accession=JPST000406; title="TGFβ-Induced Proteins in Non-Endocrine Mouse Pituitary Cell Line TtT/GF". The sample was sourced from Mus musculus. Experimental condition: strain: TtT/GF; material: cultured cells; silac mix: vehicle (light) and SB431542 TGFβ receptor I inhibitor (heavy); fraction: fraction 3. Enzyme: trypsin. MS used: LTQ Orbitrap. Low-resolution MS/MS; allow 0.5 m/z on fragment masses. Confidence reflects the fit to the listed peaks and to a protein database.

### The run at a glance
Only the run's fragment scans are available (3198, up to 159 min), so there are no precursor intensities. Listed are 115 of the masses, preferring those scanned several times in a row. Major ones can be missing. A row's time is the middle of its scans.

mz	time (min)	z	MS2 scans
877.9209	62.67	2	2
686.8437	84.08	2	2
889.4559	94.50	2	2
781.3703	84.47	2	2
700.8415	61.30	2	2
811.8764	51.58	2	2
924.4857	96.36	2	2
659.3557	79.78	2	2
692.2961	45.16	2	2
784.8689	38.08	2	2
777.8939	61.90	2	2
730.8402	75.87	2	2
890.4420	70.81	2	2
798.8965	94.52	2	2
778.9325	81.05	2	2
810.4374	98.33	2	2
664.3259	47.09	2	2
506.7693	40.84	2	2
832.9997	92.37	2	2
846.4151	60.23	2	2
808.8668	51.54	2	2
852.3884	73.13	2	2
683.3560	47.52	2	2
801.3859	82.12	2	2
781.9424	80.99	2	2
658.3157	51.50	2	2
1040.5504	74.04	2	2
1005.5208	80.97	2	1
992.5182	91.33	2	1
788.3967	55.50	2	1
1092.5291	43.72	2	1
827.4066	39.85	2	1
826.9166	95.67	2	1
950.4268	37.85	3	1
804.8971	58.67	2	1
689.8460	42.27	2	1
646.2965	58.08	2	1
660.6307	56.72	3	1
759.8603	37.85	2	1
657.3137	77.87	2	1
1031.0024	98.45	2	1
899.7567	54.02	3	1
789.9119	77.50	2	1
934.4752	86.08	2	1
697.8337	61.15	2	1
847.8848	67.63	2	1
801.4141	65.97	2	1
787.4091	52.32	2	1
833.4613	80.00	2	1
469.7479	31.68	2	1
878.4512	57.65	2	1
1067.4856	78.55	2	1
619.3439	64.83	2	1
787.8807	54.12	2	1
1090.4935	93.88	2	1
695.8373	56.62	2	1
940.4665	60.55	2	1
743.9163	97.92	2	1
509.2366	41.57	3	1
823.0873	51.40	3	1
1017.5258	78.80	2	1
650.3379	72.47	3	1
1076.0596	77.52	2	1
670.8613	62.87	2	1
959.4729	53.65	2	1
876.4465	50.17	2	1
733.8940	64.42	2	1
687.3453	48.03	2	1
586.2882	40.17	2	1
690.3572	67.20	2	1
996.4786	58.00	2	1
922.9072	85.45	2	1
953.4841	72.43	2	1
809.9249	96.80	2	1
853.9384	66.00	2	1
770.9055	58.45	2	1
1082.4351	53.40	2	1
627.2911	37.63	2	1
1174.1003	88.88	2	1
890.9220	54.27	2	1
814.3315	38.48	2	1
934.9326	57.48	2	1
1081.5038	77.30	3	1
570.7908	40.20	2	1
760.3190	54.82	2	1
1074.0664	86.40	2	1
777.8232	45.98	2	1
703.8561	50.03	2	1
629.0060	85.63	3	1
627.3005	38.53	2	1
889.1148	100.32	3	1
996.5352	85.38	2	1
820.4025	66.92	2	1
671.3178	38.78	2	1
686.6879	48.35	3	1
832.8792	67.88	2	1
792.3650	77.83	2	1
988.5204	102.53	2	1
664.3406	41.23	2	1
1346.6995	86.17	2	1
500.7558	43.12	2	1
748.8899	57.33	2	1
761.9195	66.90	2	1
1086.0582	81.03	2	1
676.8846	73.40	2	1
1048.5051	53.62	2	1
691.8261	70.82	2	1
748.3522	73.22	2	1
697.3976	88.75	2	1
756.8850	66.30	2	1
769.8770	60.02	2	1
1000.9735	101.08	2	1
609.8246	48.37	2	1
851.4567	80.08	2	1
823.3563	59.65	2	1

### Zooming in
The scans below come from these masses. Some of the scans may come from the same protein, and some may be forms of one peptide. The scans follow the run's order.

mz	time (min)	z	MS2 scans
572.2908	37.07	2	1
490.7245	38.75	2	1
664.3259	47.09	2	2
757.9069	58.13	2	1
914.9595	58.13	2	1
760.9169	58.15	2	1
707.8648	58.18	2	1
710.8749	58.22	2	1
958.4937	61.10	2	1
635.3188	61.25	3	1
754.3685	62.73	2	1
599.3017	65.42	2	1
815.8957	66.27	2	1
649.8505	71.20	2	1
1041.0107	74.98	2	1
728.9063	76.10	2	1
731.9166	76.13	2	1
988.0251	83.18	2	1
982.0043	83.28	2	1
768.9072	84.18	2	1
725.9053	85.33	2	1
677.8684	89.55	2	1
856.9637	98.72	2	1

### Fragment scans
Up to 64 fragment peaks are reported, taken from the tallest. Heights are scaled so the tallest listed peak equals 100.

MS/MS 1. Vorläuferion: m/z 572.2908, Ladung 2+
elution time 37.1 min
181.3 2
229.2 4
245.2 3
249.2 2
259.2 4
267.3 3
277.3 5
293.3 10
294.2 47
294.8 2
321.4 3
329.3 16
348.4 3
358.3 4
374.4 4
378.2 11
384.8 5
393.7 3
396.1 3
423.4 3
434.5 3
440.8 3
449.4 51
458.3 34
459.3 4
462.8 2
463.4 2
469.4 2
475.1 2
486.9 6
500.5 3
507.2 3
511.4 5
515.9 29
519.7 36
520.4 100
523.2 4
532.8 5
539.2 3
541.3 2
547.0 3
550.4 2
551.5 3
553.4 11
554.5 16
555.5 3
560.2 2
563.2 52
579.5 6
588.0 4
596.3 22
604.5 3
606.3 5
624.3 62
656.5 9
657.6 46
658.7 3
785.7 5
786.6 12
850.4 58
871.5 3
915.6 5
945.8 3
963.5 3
Top candidate: LDEEHPELR[Label:13C(6)]
How sure: confident
Other candidates: nothing close
Source protein: Secernin-1 (Scrn1, Q9CZC8)
Fragment ions: 181.3 -> y1+ +R[Label:13C(6)], 294.2 -> y2+ +L, 423.4 -> y3+ +E, 520.4 -> y4+ +P, 657.6 -> y5+ +H, 329.3 -> y5++, 786.6 -> y6+ +E, 915.6 -> y7+ +E, 458.3 -> y7++, 515.9 -> y8++ +D, 229.2 -> b2+ +LD, 358.3 -> b3+ +E, 624.3 -> b5+ +EH, 850.4 -> b7+ +PE, 963.5 -> b8+ +L, 277.3 -> y2-NH3+, 469.4 -> b4-H2O+, 606.3 -> b5-H2O+, 596.3 -> a5+, 563.2 -> p-H2O++, 658.7 -> y5+ M+1

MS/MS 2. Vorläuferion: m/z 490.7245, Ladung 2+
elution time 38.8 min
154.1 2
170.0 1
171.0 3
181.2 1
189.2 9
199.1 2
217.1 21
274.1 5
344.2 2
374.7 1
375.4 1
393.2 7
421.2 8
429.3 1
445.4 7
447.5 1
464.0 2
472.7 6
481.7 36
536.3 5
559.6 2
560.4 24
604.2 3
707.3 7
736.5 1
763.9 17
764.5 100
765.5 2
Top candidate: SEGFDTYR[Label:13C(6)]
How sure: confident
Other candidates: nothing close
Source protein: Proliferating cell nuclear antigen (Pcna, P17918)
Fragment ions: 181.2 -> y1+ +R[Label:13C(6)], 344.2 -> y2+ +Y, 445.4 -> y3+ +T, 560.4 -> y4+ +D, 707.3 -> y5+ +F, 764.5 -> y6+ +G, 217.1 -> b2+ +SE, 274.1 -> b3+ +G, 421.2 -> b4+ +F, 536.3 -> b5+ +D, 189.2 -> a2+, 393.2 -> a4+, 481.7 -> p-H2O++, 765.5 -> y6+ M+1

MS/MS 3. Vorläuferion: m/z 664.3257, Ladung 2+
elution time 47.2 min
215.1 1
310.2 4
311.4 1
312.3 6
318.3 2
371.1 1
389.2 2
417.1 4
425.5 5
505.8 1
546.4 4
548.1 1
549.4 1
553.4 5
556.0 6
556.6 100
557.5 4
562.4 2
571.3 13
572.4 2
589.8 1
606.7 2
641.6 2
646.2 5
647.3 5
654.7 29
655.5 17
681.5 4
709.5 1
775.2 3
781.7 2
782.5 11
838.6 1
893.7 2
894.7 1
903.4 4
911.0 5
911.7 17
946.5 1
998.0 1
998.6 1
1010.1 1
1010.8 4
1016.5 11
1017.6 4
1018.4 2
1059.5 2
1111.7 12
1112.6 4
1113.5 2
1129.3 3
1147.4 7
Top candidate: ADMVETQQLMR[Label:13C(6)]
How sure: confident
Other candidates: nothing close
Source protein: EH domain-containing protein 2 (Ehd2, Q8BH64)
Fragment ions: 312.3 -> y2+ +MR[Label:13C(6)], 425.5 -> y3+ +L, 553.4 -> y4+ +Q, 681.5 -> y5+ +Q, 782.5 -> y6+ +T, 911.7 -> y7+ +E, 1010.8 -> y8+ +V, 571.3 -> y9++ +M, 417.1 -> b4+, 546.4 -> b5+ +E, 775.2 -> b7+ +TQ, 903.4 -> b8+ +Q, 1016.5 -> b9+ +L, 1147.4 -> b10+ +M, 1017.6 -> b9+ M+1

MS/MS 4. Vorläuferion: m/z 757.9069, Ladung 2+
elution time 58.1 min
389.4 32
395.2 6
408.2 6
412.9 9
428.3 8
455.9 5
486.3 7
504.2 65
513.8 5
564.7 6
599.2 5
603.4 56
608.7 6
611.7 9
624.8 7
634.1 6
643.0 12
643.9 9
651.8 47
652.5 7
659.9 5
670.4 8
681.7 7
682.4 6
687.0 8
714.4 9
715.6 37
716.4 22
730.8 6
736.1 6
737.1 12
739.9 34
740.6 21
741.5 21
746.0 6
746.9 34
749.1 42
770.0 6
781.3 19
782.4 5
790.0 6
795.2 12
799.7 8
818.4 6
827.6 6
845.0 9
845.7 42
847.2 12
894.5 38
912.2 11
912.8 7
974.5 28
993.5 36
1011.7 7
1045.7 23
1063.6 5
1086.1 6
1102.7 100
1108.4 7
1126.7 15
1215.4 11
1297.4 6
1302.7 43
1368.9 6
Top candidate: LVSIGAEEIVDGNAK
How sure: confident
Other candidates: nothing close
Source protein: Alpha-actinin-4 (Actn4, P57780)
Fragment ions: 389.4 -> y4+, 504.2 -> y5+ +D, 603.4 -> y6+ +V, 845.7 -> y8+ +EI, 974.5 -> y9+ +E, 1045.7 -> y10+ +A, 1102.7 -> y11+ +G, 608.7 -> y12++ +I, 1302.7 -> y13+ +S, 651.8 -> y13++, 670.4 -> b7+, 799.7 -> b8+ +E, 1011.7 -> b10+ +IV, 1126.7 -> b11+ +D, 1368.9 -> b14+ +GNA, 486.3 -> y5-H2O+, 827.6 -> y8-H2O+, 643.0 -> y13-H2O++, 395.2 -> b4-H2O+, 652.5 -> b7-H2O+, 781.3 -> b8-H2O+, 894.5 -> b9-H2O+, 749.1 -> p-H2O++, 782.4 -> b8-H2O+ M+1

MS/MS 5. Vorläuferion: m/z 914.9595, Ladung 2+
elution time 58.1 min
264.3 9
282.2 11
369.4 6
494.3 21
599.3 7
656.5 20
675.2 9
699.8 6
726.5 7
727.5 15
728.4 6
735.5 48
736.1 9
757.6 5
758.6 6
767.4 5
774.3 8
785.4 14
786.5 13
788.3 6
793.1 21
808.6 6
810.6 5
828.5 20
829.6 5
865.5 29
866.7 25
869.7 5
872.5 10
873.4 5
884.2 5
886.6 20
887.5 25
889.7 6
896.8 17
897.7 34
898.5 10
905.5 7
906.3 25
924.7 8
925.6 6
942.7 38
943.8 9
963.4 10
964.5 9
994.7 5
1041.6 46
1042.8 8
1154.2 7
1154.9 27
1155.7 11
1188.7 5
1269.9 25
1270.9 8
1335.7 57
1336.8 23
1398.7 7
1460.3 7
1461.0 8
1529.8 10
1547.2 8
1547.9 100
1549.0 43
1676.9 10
Top candidate: MLDAEDIVNTAR[Label:13C(6)]PDEK[Label:13C(6)]
How sure: confident
Other candidates: nothing close
Source protein: Alpha-actinin-4 (Actn4, P57780)
Fragment ions: 282.2 -> y2+ +EK[Label:13C(6)], 494.3 -> y4+ +PD, 656.5 -> y5+ +R[Label:13C(6)], 727.5 -> y6+ +A, 828.5 -> y7+ +T, 942.7 -> y8+ +N, 1041.6 -> y9+ +V, 1154.9 -> y10+ +I, 1269.9 -> y11+ +D, 1398.7 -> y12+ +E, 699.8 -> y12++, 735.5 -> y13++ +A, 793.1 -> y14++ +D, 788.3 -> b7+, 887.5 -> b8+ +V, 1335.7 -> b12+, 1547.9 -> b14+ +PD, 1676.9 -> b15+ +E, 264.3 -> y2-H2O+, 810.6 -> y7-H2O+, 924.7 -> y8-H2O+, 726.5 -> y13-H2O++, 1529.8 -> b14-H2O+, 906.3 -> p-H2O++, 728.4 -> y6+ M+1, 829.6 -> y7+ M+1, 943.8 -> y8+ M+1, 1155.7 -> y10+ M+1, 1270.9 -> y11+ M+1, 1336.8 -> b12+ M+1, 1549.0 -> b14+ M+1

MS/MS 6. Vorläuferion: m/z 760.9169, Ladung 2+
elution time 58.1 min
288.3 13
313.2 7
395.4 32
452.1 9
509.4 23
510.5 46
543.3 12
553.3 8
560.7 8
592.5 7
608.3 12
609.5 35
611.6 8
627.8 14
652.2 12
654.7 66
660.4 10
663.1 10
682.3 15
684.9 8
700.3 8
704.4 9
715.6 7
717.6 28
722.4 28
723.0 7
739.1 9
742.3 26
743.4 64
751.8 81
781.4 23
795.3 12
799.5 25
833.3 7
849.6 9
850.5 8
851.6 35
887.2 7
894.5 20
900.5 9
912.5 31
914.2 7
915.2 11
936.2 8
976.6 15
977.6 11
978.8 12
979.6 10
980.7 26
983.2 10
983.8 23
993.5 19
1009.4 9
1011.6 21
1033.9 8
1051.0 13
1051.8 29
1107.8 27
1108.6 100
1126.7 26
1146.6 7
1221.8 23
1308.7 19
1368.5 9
Compared with scan 4, this peptide measures about 6.02 Da heavier. Recurring here: that scan's b8+, b10+ and b11+. Moved by the same mass: that scan's y4+ to 395.4, y5+ to 510.5, y6+ to 609.5, y8+ to 851.6, y9+ to 980.7.
Top candidate: LVSIGAEEIVDGNAK[Label:13C(6)]
How sure: confident
Other candidates: nothing close
Source protein: Alpha-actinin-4 (Actn4, P57780)
Fragment ions: 395.4 -> y4+, 510.5 -> y5+ +D, 609.5 -> y6+ +V, 722.4 -> y7+ +I, 851.6 -> y8+ +E, 980.7 -> y9+ +E, 1051.8 -> y10+ +A, 1108.6 -> y11+ +G, 1221.8 -> y12+ +I, 611.6 -> y12++, 1308.7 -> y13+ +S, 654.7 -> y13++, 799.5 -> b8+, 912.5 -> b9+ +I, 1011.6 -> b10+ +V, 1126.7 -> b11+ +D, 592.5 -> y6-NH3+, 781.4 -> b8-H2O+, 894.5 -> b9-H2O+, 993.5 -> b10-H2O+, 704.4 -> y7-H2O+ or y14++, 751.8 -> p-H2O++

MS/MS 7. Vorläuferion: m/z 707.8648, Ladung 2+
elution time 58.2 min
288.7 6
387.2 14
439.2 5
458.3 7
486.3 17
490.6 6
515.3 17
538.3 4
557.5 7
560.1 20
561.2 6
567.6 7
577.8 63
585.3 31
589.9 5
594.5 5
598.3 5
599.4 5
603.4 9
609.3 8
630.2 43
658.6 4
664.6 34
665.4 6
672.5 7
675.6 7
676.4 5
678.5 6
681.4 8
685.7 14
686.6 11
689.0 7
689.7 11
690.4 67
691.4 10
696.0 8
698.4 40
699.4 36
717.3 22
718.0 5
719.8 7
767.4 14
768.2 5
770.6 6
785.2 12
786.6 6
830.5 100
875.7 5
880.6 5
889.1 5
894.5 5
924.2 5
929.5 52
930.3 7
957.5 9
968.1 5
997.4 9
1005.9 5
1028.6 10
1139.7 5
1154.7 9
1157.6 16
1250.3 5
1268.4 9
Top candidate: WAEVVLSDPEAAK
How sure: confident
Other candidates: nothing close
Source protein: Lysosomal acid glucosylceramidase (Gba1, P17439)
Fragment ions: 515.3 -> y5+, 630.2 -> y6+ +D, 717.3 -> y7+ +S, 830.5 -> y8+ +L, 929.5 -> y9+ +V, 1028.6 -> y10+ +V, 1157.6 -> y11+ +E, 387.2 -> b3+ +WAE, 486.3 -> b4+ +V, 585.3 -> b5+ +V, 698.4 -> b6+ +L, 997.4 -> b9+ +SDP, 1139.7 -> y11-H2O+, 767.4 -> b7-H2O+, 458.3 -> a4+, 557.5 -> a5+, 768.2 -> b7-H2O+ M+1, 930.3 -> y9+ M+1

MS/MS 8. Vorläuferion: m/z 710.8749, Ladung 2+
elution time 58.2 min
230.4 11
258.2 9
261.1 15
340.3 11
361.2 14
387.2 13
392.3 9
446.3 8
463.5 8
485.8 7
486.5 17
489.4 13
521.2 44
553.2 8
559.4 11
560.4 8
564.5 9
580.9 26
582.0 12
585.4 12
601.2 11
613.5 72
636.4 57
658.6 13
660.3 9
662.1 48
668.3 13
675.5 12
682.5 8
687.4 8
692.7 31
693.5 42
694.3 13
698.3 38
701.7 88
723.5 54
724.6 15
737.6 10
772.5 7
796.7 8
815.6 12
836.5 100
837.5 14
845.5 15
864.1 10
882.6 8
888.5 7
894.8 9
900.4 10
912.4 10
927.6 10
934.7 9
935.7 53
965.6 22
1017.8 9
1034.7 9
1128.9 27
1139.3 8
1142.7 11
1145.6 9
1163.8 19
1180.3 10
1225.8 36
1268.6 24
Compared with scan 7, the neutral mass is about 6.02 Da heavier. Recurring here: that scan's b3+, b4+, b5+ and b6+. Shifted by that mass: that scan's y5+ to 521.2, y6+ to 636.4, y7+ to 723.5, y8+ to 836.5, y9+ to 935.7.
Top candidate: WAEVVLSDPEAAK[Label:13C(6)]
How sure: confident
Other candidates: nothing close
Source protein: Lysosomal acid glucosylceramidase (Gba1, P17439)
Fragment ions: 521.2 -> y5+, 636.4 -> y6+ +D, 723.5 -> y7+ +S, 836.5 -> y8+ +L, 935.7 -> y9+ +V, 1034.7 -> y10+ +V, 1163.8 -> y11+ +E, 258.2 -> b2+ +WA, 387.2 -> b3+ +E, 486.5 -> b4+ +V, 585.4 -> b5+ +V, 698.3 -> b6+ +L, 900.4 -> b8+ +SD, 1268.6 -> b12+, 1145.6 -> y11-H2O+, 882.6 -> b8-H2O+, 701.7 -> p-H2O++, 724.6 -> y7+ M+1, 837.5 -> y8+ M+1

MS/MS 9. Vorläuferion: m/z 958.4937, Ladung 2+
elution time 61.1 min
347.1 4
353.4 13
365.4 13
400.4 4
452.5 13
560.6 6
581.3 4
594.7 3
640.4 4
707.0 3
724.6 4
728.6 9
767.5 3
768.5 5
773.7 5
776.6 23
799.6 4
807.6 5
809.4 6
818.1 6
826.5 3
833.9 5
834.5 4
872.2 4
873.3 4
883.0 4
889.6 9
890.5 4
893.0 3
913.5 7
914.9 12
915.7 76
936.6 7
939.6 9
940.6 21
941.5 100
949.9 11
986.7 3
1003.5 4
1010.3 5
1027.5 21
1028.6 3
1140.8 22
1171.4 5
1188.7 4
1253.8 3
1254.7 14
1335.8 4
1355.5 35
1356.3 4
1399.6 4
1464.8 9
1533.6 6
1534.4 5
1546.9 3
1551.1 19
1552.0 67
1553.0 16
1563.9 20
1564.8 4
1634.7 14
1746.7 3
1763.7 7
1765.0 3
Top candidate: K[Label:13C(6)]DDPVTNLNNAFEVAEK[Label:13C(6)]
How sure: confident
Other candidates: nothing close
Source protein: Alpha-actinin-4 (Actn4, P57780)
Fragment ions: 353.4 -> y3+ +AEK[Label:13C(6)], 452.5 -> y4+ +V, 581.3 -> y5+ +E, 728.6 -> y6+ +F, 799.6 -> y7+ +A, 913.5 -> y8+ +N, 1027.5 -> y9+ +N, 1140.8 -> y10+ +L, 1254.7 -> y11+ +N, 1355.5 -> y12+ +T, 1552.0 -> y14+ +PV, 365.4 -> b3+ +K[Label:13C(6)]DD, 776.6 -> b7+, 889.6 -> b8+ +L, 1003.5 -> b9+ +N, 1188.7 -> b11+ +NA, 1335.8 -> b12+ +F, 1464.8 -> b13+ +E, 1563.9 -> b14+ +V, 1634.7 -> b15+ +A, 1765.0 -> y16-NH3+, 347.1 -> b3-H2O+, 986.7 -> b9-NH3+, 1546.9 -> b14-NH3+, 949.9 -> p-H2O++, 890.5 -> b8+ M+1, 1028.6 -> y9+ M+1, 1553.0 -> y14+ M+1, 1564.8 -> b14+ M+1

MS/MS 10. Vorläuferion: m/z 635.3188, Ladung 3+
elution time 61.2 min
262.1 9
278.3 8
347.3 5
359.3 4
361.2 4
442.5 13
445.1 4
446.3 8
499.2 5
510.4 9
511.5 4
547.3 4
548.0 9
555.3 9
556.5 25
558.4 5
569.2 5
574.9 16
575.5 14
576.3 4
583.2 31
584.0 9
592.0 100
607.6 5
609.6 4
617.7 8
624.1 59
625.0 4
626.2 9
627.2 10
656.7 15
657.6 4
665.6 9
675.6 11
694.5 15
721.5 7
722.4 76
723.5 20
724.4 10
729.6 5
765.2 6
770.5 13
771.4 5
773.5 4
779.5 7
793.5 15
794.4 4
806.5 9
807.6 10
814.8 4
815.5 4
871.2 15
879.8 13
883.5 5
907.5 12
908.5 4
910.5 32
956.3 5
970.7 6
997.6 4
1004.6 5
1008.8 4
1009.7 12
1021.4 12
Top candidate: KDDPVTNLNNAFEVAEK
How sure: confident
Other candidates: nothing close
Source protein: Alpha-actinin-4 (Actn4, P57780)
Fragment ions: 347.3 -> y3+ +AEK, 446.3 -> y4+ +V, 575.5 -> y5+ +E, 722.4 -> y6+ +F, 793.5 -> y7+ +A, 907.5 -> y8+ +N, 1021.4 -> y9+ +N, 675.6 -> y12++ +TNL, 773.5 -> y14++ +PV, 359.3 -> b3+ +KDD, 555.3 -> b5+ +PV, 278.3 -> b5++, 883.5 -> b8+ +TNL, 442.5 -> b8++, 997.6 -> b9+ +N, 499.2 -> b9++, 556.5 -> b10++ +N, 592.0 -> b11++ +A, 665.6 -> b12++ +F, 779.5 -> b14++ +EV, 558.4 -> y5-NH3+, 583.2 -> b11-H2O++ or b11-NH3++, 770.5 -> b7+ or b14-H2O++, 879.8 -> b16++ or y16-H2O++, 576.3 -> y5+ M+1, 723.5 -> y6+ M+1, 794.4 -> y7+ M+1, 908.5 -> y8+ M+1

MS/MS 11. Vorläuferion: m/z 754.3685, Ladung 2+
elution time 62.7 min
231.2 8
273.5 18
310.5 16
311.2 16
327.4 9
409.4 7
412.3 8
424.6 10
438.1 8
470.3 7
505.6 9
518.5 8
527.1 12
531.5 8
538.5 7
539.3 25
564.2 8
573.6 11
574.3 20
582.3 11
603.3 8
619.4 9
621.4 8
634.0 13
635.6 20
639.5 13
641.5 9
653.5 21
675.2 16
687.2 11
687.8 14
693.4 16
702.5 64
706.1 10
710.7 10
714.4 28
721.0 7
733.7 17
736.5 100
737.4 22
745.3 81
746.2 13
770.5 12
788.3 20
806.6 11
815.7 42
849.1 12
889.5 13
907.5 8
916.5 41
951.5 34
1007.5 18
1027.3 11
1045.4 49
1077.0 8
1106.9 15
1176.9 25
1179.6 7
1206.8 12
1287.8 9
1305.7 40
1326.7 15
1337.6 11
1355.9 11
Top candidate: TTEMETIYDLGTK[Label:13C(6)]
How sure: confident
Other candidates: nothing close
Source protein: RuvB-like 2 (Ruvbl2, Q9WTM5)
Fragment ions: 311.2 -> y3+ +GTK[Label:13C(6)], 424.6 -> y4+ +L, 539.3 -> y5+ +D, 702.5 -> y6+ +Y, 815.7 -> y7+ +I, 916.5 -> y8+ +T, 1045.4 -> y9+ +E, 1176.9 -> y10+ +M, 1305.7 -> y11+ +E, 653.5 -> y11++, 693.4 -> b6+, 806.6 -> b7+ +I, 1287.8 -> y11-H2O+, 574.3 -> b5-H2O+, 788.3 -> b7-H2O+, 951.5 -> b8-H2O+, 1179.6 -> b10-H2O+, 1337.6 -> b12-H2O+, 564.2 -> a5+, 745.3 -> p-H2O++

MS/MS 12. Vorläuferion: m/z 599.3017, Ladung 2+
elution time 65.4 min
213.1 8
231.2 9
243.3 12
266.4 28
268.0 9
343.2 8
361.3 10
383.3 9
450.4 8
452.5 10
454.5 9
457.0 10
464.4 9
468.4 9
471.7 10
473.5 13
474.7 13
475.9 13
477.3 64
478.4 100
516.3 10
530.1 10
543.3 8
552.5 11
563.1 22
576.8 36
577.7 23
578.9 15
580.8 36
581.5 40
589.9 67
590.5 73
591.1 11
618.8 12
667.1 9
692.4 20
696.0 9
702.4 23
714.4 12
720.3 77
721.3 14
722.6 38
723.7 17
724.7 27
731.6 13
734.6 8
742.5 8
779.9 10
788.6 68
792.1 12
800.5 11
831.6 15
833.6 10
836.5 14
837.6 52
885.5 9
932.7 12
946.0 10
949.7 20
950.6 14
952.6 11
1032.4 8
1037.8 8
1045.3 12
Top candidate: C[Carbamidomethyl]SLDMIPDLK[Label:13C(6)]
How sure: confident
Other candidates: nothing close
Source protein: Myoferlin (Myof, Q69ZN7)
Fragment ions: 266.4 -> y2+ +LK[Label:13C(6)], 478.4 -> y4+ +PD, 722.6 -> y6+ +MI, 837.6 -> y7+ +D, 475.9 -> y8++ +L, 1037.8 -> y9+ +S, 361.3 -> b3+ +C[Carbamidomethyl]SL, 720.3 -> b6+ +DMI, 343.2 -> b3-H2O+, 702.4 -> b6-H2O+, 932.7 -> b8+ or y8-H2O+, 590.5 -> p-H2O++, 721.3 -> b6+ M+1, 723.7 -> y6+ M+1

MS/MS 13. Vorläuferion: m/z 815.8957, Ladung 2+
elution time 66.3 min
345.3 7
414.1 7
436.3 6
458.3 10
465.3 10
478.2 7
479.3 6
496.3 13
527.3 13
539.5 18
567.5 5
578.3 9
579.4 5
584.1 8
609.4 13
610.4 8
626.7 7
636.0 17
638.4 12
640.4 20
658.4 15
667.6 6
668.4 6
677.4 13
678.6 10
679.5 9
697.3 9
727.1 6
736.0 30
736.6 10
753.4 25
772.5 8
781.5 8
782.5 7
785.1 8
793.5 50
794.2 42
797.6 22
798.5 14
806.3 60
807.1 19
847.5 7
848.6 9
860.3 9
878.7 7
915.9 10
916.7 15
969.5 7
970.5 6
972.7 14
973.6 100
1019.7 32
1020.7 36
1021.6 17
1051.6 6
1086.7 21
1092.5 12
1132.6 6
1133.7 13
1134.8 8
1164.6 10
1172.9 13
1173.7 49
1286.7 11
Top candidate: AC[Carbamidomethyl]LISLGYDVENDR[Label:13C(6)]
How sure: confident
Other candidates: nothing close
Source protein: Alpha-actinin-4 (Actn4, P57780)
Fragment ions: 539.5 -> y4+, 638.4 -> y5+ +V, 753.4 -> y6+ +D, 916.7 -> y7+ +Y, 973.6 -> y8+ +G, 1086.7 -> y9+ +L, 1173.7 -> y10+ +S, 1286.7 -> y11+ +I, 345.3 -> b3+ +AC[Carbamidomethyl]L, 458.3 -> b4+ +I, 658.4 -> b6+ +SL, 878.7 -> b8+ +GY, 527.3 -> b5-H2O+, 640.4 -> b6-H2O+

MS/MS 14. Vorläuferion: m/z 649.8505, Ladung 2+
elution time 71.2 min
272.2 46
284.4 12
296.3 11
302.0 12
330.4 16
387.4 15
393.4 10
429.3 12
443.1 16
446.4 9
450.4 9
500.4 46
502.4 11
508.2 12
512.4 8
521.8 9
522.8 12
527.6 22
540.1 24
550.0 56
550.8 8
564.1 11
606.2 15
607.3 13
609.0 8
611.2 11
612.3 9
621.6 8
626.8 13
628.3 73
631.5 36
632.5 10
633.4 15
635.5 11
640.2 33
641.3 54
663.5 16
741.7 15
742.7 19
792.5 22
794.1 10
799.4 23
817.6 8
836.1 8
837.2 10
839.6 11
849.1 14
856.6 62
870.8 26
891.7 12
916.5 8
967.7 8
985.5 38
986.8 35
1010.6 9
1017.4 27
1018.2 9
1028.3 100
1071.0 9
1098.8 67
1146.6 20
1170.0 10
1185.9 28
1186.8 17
Top candidate: ISLEDIQAFEK[Label:13C(6)]
How sure: confident
Other candidates: nothing close
Source protein: DnaJ homolog subfamily C member 9 (Dnajc9, Q91WN1)
Fragment ions: 429.3 -> y3+ +FEK[Label:13C(6)], 500.4 -> y4+ +A, 628.3 -> y5+ +Q, 741.7 -> y6+ +I, 856.6 -> y7+ +D, 985.5 -> y8+ +E, 1098.8 -> y9+ +L, 550.0 -> y9++, 799.4 -> b7+, 1146.6 -> b10+ +AFE, 296.3 -> b3-H2O+, 641.3 -> p-H2O++

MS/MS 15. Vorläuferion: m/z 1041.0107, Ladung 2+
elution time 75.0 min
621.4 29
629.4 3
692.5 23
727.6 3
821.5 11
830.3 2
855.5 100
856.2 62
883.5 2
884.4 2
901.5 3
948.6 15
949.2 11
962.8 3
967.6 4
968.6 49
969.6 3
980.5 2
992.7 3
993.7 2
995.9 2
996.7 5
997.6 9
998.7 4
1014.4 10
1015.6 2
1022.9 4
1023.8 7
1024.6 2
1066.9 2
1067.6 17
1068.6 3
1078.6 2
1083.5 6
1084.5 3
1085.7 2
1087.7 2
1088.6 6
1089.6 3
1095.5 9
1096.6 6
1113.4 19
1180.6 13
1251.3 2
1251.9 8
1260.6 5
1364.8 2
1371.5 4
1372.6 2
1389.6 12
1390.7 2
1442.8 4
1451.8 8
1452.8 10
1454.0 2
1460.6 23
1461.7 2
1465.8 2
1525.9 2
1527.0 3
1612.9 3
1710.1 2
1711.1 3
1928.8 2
Top candidate: AEDNADTLALVFEAPNQEK[Label:13C(6)]
How sure: confident
Other candidates: nothing close
Source protein: Proliferating cell nuclear antigen (Pcna, P17918)
Fragment ions: 621.4 -> y5+, 692.5 -> y6+ +A, 821.5 -> y7+ +E, 968.6 -> y8+ +F, 1067.6 -> y9+ +V, 1180.6 -> y10+ +L, 1251.9 -> y11+ +A, 1364.8 -> y12+ +L, 1465.8 -> y13+ +T, 830.3 -> b8+, 901.5 -> b9+ +A, 1014.4 -> b10+ +L, 1113.4 -> b11+ +V, 1260.6 -> b12+ +F, 1389.6 -> b13+ +E, 1460.6 -> b14+ +A, 1928.8 -> b18+, 884.4 -> b9-NH3+, 997.6 -> b10-NH3+, 1095.5 -> b11-H2O+, 1371.5 -> b13-H2O+, 1442.8 -> b14-H2O+, 969.6 -> y8+ M+1, 998.7 -> b10-NH3+ M+1, 1068.6 -> y9+ M+1, 1390.7 -> b13+ M+1, 1461.7 -> b14+ M+1

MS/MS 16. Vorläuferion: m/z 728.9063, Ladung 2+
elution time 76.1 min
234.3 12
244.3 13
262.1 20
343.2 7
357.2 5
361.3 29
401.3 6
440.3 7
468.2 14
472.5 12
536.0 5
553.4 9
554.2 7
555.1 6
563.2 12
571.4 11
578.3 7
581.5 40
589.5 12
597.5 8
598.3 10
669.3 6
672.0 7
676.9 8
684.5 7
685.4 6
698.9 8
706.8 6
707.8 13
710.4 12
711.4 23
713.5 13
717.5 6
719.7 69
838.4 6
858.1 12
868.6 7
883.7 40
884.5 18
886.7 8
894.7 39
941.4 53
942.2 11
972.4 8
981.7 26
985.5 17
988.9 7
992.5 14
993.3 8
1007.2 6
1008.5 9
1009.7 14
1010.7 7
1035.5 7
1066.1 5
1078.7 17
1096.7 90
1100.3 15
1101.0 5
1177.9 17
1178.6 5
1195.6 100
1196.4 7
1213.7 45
Top candidate: NFVDSPIIVDIPK
How sure: confident
Other candidates: nothing close
Source protein: Lysosomal acid glucosylceramidase (Gba1, P17439)
Fragment ions: 244.3 -> y2+ +PK, 357.2 -> y3+ +I, 472.5 -> y4+ +D, 571.4 -> y5+ +V, 684.5 -> y6+ +I, 894.7 -> y8+ +PI, 981.7 -> y9+ +S, 1096.7 -> y10+ +D, 1195.6 -> y11+ +V, 598.3 -> y11++, 672.0 -> y12++ +F, 262.1 -> b2+ +NF, 361.3 -> b3+ +V, 563.2 -> b5+ +DS, 886.7 -> b8+ +PII, 985.5 -> b9+ +V, 1213.7 -> b11+ +DI, 553.4 -> y5-H2O+, 1078.7 -> y10-H2O+, 589.5 -> y11-H2O++, 343.2 -> b3-H2O+, 868.6 -> b8-H2O+, 234.3 -> a2+, 719.7 -> p-H2O++

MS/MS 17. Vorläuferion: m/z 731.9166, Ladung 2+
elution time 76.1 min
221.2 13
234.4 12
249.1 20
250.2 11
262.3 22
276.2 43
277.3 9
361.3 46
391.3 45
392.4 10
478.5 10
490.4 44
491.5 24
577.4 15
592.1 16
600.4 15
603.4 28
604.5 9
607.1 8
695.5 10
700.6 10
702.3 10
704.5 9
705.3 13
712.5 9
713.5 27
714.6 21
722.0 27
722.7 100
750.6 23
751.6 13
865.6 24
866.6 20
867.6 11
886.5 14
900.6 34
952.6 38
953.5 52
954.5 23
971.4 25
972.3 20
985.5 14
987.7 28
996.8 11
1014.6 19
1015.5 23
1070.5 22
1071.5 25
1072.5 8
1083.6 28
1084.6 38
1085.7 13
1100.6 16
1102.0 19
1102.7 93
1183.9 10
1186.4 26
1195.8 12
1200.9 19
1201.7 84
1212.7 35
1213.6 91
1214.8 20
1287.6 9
Against scan 16, the neutral mass is about 6.02 Da heavier. Shared peaks include scan 16's b2+, b3+, b8+, b9+ and b11+. Shifted by that mass: scan 16's y4+ to 478.5, y5+ to 577.4, y8+ to 900.6, y9+ to 987.7, y10+ to 1102.7.
Top candidate: NFVDSPIIVDIPK[Label:13C(6)]
How sure: confident
Other candidates: nothing close
Source protein: Lysosomal acid glucosylceramidase (Gba1, P17439)
Fragment ions: 478.5 -> y4+, 577.4 -> y5+ +V, 900.6 -> y8+ +PII, 987.7 -> y9+ +S, 1102.7 -> y10+ +D, 1201.7 -> y11+ +V, 262.3 -> b2+ +NF, 361.3 -> b3+ +V, 886.5 -> b8+, 985.5 -> b9+ +V, 1100.6 -> b10+ +D, 1213.6 -> b11+ +I, 1083.6 -> b10-NH3+, 1195.8 -> b11-H2O+, 722.7 -> p-H2O++, 1214.8 -> b11+ M+1

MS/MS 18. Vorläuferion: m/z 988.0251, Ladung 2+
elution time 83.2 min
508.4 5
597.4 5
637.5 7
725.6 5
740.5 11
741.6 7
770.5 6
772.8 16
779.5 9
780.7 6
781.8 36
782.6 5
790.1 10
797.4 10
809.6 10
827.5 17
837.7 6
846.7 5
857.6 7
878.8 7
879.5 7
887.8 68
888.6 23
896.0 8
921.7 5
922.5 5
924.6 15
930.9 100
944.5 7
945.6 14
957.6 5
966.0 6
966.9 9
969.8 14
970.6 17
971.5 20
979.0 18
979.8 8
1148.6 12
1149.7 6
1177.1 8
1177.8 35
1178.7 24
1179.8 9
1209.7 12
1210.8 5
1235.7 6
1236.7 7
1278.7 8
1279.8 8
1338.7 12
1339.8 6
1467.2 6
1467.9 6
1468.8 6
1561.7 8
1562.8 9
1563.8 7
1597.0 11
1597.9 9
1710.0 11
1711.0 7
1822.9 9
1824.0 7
Top candidate: DR[Label:13C(6)]DVTFSPATIEEELIK[Label:13C(6)]
How sure: confident
Other candidates: nothing close
Source protein: Mesencephalic astrocyte-derived neurotrophic factor (Manf, Q9CXI5)
Fragment ions: 508.4 -> y4+, 637.5 -> y5+ +E, 879.5 -> y7+ +IE, 1148.6 -> y10+ +PAT, 1235.7 -> y11+ +S, 930.9 -> y16++, 740.5 -> b6+, 827.5 -> b7+ +S, 924.6 -> b8+ +P, 1209.7 -> b11+ +ATI, 1338.7 -> b12+ +E, 1467.9 -> b13+ +E, 1597.0 -> b14+ +E, 1710.0 -> b15+ +L, 1822.9 -> b16+ +I, 921.7 -> y16-H2O++, 809.6 -> b7-H2O+, 979.0 -> p-H2O++, 1149.7 -> y10+ M+1, 1210.8 -> b11+ M+1, 1339.8 -> b12+ M+1, 1468.8 -> b13+ M+1, 1597.9 -> b14+ M+1, 1711.0 -> b15+ M+1, 1824.0 -> b16+ M+1

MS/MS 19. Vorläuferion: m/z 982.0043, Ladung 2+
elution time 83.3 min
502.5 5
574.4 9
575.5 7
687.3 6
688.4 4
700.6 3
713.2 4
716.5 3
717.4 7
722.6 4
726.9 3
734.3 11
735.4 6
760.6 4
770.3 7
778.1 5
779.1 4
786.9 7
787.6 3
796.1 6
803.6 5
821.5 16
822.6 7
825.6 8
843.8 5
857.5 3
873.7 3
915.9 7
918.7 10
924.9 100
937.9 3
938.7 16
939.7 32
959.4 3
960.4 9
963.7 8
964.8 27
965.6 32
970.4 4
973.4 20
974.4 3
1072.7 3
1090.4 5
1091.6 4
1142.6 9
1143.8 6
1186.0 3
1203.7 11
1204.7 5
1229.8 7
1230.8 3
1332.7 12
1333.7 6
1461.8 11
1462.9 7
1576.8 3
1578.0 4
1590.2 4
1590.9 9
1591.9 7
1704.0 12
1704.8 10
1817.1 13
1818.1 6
Top candidate: DRDVTFSPATIEEELIK
How sure: confident
Other candidates: nothing close
Source protein: Mesencephalic astrocyte-derived neurotrophic factor (Manf, Q9CXI5)
Fragment ions: 502.5 -> y4+, 760.6 -> y6+ +EE, 873.7 -> y7+ +I, 1142.6 -> y10+ +PAT, 1229.8 -> y11+ +S, 1576.8 -> y14+ +VTF, 924.9 -> y16++ +RD, 734.3 -> b6+, 821.5 -> b7+ +S, 918.7 -> b8+ +P, 1090.4 -> b10+ +AT, 1203.7 -> b11+ +I, 1332.7 -> b12+ +E, 1461.8 -> b13+ +E, 1590.9 -> b14+ +E, 1704.0 -> b15+ +L, 1817.1 -> b16+ +I, 716.5 -> b6-H2O+, 717.4 -> b6-NH3+, 803.6 -> b7-H2O+, 1072.7 -> b10-H2O+, 973.4 -> p-H2O++, 735.4 -> b6+ M+1, 822.6 -> b7+ M+1, 1091.6 -> b10+ M+1, 1204.7 -> b11+ M+1, 1230.8 -> y11+ M+1, 1333.7 -> b12+ M+1, 1462.9 -> b13+ M+1, 1578.0 -> y14+ M+1, 1591.9 -> b14+ M+1, 1704.8 -> b15+ M+1, 1818.1 -> b16+ M+1

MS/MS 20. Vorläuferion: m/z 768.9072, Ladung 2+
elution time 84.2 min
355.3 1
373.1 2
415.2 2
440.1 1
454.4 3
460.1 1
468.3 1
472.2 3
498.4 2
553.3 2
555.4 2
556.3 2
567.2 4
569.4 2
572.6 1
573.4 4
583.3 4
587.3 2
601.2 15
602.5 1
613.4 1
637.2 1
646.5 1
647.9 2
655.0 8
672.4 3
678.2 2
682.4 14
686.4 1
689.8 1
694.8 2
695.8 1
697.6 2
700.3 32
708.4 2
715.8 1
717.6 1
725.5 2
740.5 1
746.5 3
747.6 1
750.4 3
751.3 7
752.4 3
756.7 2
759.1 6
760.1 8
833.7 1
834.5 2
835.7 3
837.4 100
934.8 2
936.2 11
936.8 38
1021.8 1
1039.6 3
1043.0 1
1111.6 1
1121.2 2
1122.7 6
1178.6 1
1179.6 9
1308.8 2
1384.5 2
Top candidate: LDEGWVPLETMIK[Label:13C(6)]
How sure: confident
Other candidates: nothing close
Source protein: Lupus La protein homolog (Ssb, P32067)
Fragment ions: 837.4 -> y7+, 936.8 -> y8+ +V, 1179.6 -> y10+ +GW, 655.0 -> y11++ +E, 415.2 -> b4+, 601.2 -> b5+ +W, 700.3 -> b6+ +V, 1039.6 -> b9+ +PLE, 1384.5 -> b12+ +TMI, 583.3 -> b5-H2O+, 682.4 -> b6-H2O+, 573.4 -> a5+, 672.4 -> a6+, 760.1 -> p-H2O++

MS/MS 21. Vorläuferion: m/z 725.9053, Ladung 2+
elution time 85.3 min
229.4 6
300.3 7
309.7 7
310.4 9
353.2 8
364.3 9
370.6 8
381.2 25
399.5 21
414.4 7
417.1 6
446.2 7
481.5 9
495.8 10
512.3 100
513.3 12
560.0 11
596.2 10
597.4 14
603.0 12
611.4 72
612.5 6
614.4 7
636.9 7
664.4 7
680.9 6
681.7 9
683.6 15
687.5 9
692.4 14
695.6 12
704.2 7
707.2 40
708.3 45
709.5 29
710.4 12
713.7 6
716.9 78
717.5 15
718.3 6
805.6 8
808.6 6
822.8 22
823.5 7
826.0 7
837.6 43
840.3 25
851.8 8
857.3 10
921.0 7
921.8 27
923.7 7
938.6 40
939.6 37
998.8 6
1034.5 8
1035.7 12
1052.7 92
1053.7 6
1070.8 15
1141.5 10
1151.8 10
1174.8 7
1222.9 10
Top candidate: LDAVNTLLVMAER[Label:13C(6)]
How sure: confident
Other candidates: nothing close
Source protein: Myoferlin (Myof, Q69ZN7)
Fragment ions: 310.4 -> y2+ +ER[Label:13C(6)], 512.3 -> y4+ +MA, 611.4 -> y5+ +V, 837.6 -> y7+ +LL, 938.6 -> y8+ +T, 1052.7 -> y9+ +N, 1151.8 -> y10+ +V, 300.3 -> b3+ +LDA, 513.3 -> b5+ +VN, 614.4 -> b6+ +T, 1070.8 -> b10+, 364.3 -> y3-NH3+, 1035.7 -> y9-NH3+, 603.0 -> y11-H2O++, 823.5 -> b8-NH3+, 381.2 -> y3+ or b4-H2O+, 716.9 -> p-H2O++, 612.5 -> y5+ M+1

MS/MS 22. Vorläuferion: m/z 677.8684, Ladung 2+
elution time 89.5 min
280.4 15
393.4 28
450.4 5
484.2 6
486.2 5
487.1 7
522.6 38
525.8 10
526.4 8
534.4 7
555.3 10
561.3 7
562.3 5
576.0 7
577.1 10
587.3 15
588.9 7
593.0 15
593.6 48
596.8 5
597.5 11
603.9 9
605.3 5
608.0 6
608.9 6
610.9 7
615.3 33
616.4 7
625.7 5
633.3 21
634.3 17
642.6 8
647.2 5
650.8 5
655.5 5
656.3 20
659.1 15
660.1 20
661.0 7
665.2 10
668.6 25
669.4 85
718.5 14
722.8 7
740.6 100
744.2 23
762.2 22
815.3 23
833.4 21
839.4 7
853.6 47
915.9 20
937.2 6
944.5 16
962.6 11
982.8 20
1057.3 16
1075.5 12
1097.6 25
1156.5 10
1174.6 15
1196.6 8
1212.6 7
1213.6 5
Top candidate: ASVDELFAEIVR[Label:13C(6)]
How sure: confident
Other candidates: nothing close
Source protein: Ras-related protein Rap-2b (Rap2b, P61226)
Fragment ions: 280.4 -> y2+ +VR[Label:13C(6)], 393.4 -> y3+ +I, 522.6 -> y4+ +E, 593.6 -> y5+ +A, 740.6 -> y6+ +F, 853.6 -> y7+ +L, 982.8 -> y8+ +E, 1097.6 -> y9+ +D, 1196.6 -> y10+ +V, 642.6 -> y11++ +S, 615.3 -> b6+, 762.2 -> b7+ +F, 833.4 -> b8+ +A, 962.6 -> b9+ +E, 1075.5 -> b10+ +I, 1174.6 -> b11+ +V, 484.2 -> b5-H2O+, 944.5 -> b9-H2O+, 1156.5 -> b11-H2O+, 587.3 -> a6+, 669.4 -> p-H2O++, 616.4 -> b6+ M+1

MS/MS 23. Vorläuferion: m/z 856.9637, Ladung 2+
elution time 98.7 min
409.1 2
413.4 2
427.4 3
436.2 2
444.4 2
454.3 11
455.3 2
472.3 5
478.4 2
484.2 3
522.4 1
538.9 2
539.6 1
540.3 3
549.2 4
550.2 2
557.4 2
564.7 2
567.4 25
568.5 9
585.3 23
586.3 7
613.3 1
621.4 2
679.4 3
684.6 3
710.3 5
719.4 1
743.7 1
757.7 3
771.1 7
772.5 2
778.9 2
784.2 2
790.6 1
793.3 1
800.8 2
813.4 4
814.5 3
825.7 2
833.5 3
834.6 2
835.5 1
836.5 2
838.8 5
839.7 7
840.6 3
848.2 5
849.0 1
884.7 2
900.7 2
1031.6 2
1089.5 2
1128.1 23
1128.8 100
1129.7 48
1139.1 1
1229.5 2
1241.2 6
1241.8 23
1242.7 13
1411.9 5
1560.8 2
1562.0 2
Top candidate: TAEGLLPFAEAEAFLK[Label:13C(6)]
How sure: confident
Other candidates: nothing close
Source protein: MAP7 domain-containing protein 1 (Map7d1, A2AJI0)
Fragment ions: 484.2 -> y4+, 684.6 -> y6+ +AE, 813.4 -> y7+ +E, 1031.6 -> y9+ +FA, 1128.8 -> y10+ +P, 1241.8 -> y11+ +L, 621.4 -> y11++, 1411.9 -> y13+ +GL, 771.1 -> y14++ +E, 472.3 -> b5+, 585.3 -> b6+ +L, 454.3 -> b5-H2O+, 567.4 -> b6-H2O+, 557.4 -> a6+, 455.3 -> b5-H2O+ M+1, 568.5 -> b6-H2O+ M+1, 586.3 -> b6+ M+1, 1129.7 -> y10+ M+1, 1242.7 -> y11+ M+1

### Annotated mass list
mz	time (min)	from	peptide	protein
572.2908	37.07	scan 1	LDEEHPELR[Label:13C(6)]	Scrn1
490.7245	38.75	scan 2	SEGFDTYR[Label:13C(6)]	Pcna
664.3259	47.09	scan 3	ADMVETQQLMR[Label:13C(6)]	Ehd2
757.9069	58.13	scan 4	LVSIGAEEIVDGNAK	Actn4
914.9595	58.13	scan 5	MLDAEDIVNTAR[Label:13C(6)]PDEK[Label:13C(6)]	Actn4
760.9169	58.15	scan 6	LVSIGAEEIVDGNAK[Label:13C(6)]	Actn4
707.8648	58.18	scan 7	WAEVVLSDPEAAK	Gba1
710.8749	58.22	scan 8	WAEVVLSDPEAAK[Label:13C(6)]	Gba1
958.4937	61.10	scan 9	K[Label:13C(6)]DDPVTNLNNAFEVAEK[Label:13C(6)]	Actn4
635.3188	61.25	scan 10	KDDPVTNLNNAFEVAEK	Actn4
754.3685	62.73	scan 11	TTEMETIYDLGTK[Label:13C(6)]	Ruvbl2
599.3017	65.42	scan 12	C[Carbamidomethyl]SLDMIPDLK[Label:13C(6)]	Myof
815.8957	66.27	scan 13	AC[Carbamidomethyl]LISLGYDVENDR[Label:13C(6)]	Actn4
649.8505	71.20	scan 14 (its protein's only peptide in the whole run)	ISLEDIQAFEK[Label:13C(6)]	Dnajc9 (rests on one peptide)
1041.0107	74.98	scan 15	AEDNADTLALVFEAPNQEK[Label:13C(6)]	Pcna
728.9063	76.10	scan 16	NFVDSPIIVDIPK	Gba1
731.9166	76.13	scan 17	NFVDSPIIVDIPK[Label:13C(6)]	Gba1
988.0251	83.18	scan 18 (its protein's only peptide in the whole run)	DR[Label:13C(6)]DVTFSPATIEEELIK[Label:13C(6)]	Manf (rests on one peptide)
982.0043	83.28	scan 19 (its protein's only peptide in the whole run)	DRDVTFSPATIEEELIK	Manf (rests on one peptide)
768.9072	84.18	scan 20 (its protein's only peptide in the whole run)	LDEGWVPLETMIK[Label:13C(6)]	Ssb (rests on one peptide)
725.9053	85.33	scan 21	LDAVNTLLVMAER[Label:13C(6)]	Myof
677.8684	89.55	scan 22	ASVDELFAEIVR[Label:13C(6)]	Rap2b
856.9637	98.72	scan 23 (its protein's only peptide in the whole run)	TAEGLLPFAEAEAFLK[Label:13C(6)]	Map7d1 (rests on one peptide)

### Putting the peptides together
- Scans 2 and 15: 2 peptides of Proliferating cell nuclear antigen (Pcna, P17918). These scans cover residues 54-61 and 92-110 of its 261 residues.
- Scans 4, 5, 6, 9, 10 and 13: 4 peptides of Alpha-actinin-4 (Actn4, P57780). These scans cover residues 127-141, 218-234, 241-256 and 793-806 of its 912 residues.
- Scans 7, 8, 16 and 17: 2 peptides of Lysosomal acid glucosylceramidase (Gba1, P17439). These scans cover residues 309-321 and 414-426 of its 515 residues.
- Scans 12 and 21: 2 peptides of Myoferlin (Myof, Q69ZN7). These scans cover residues 641-653 and 1906-1915 of its 2048 residues.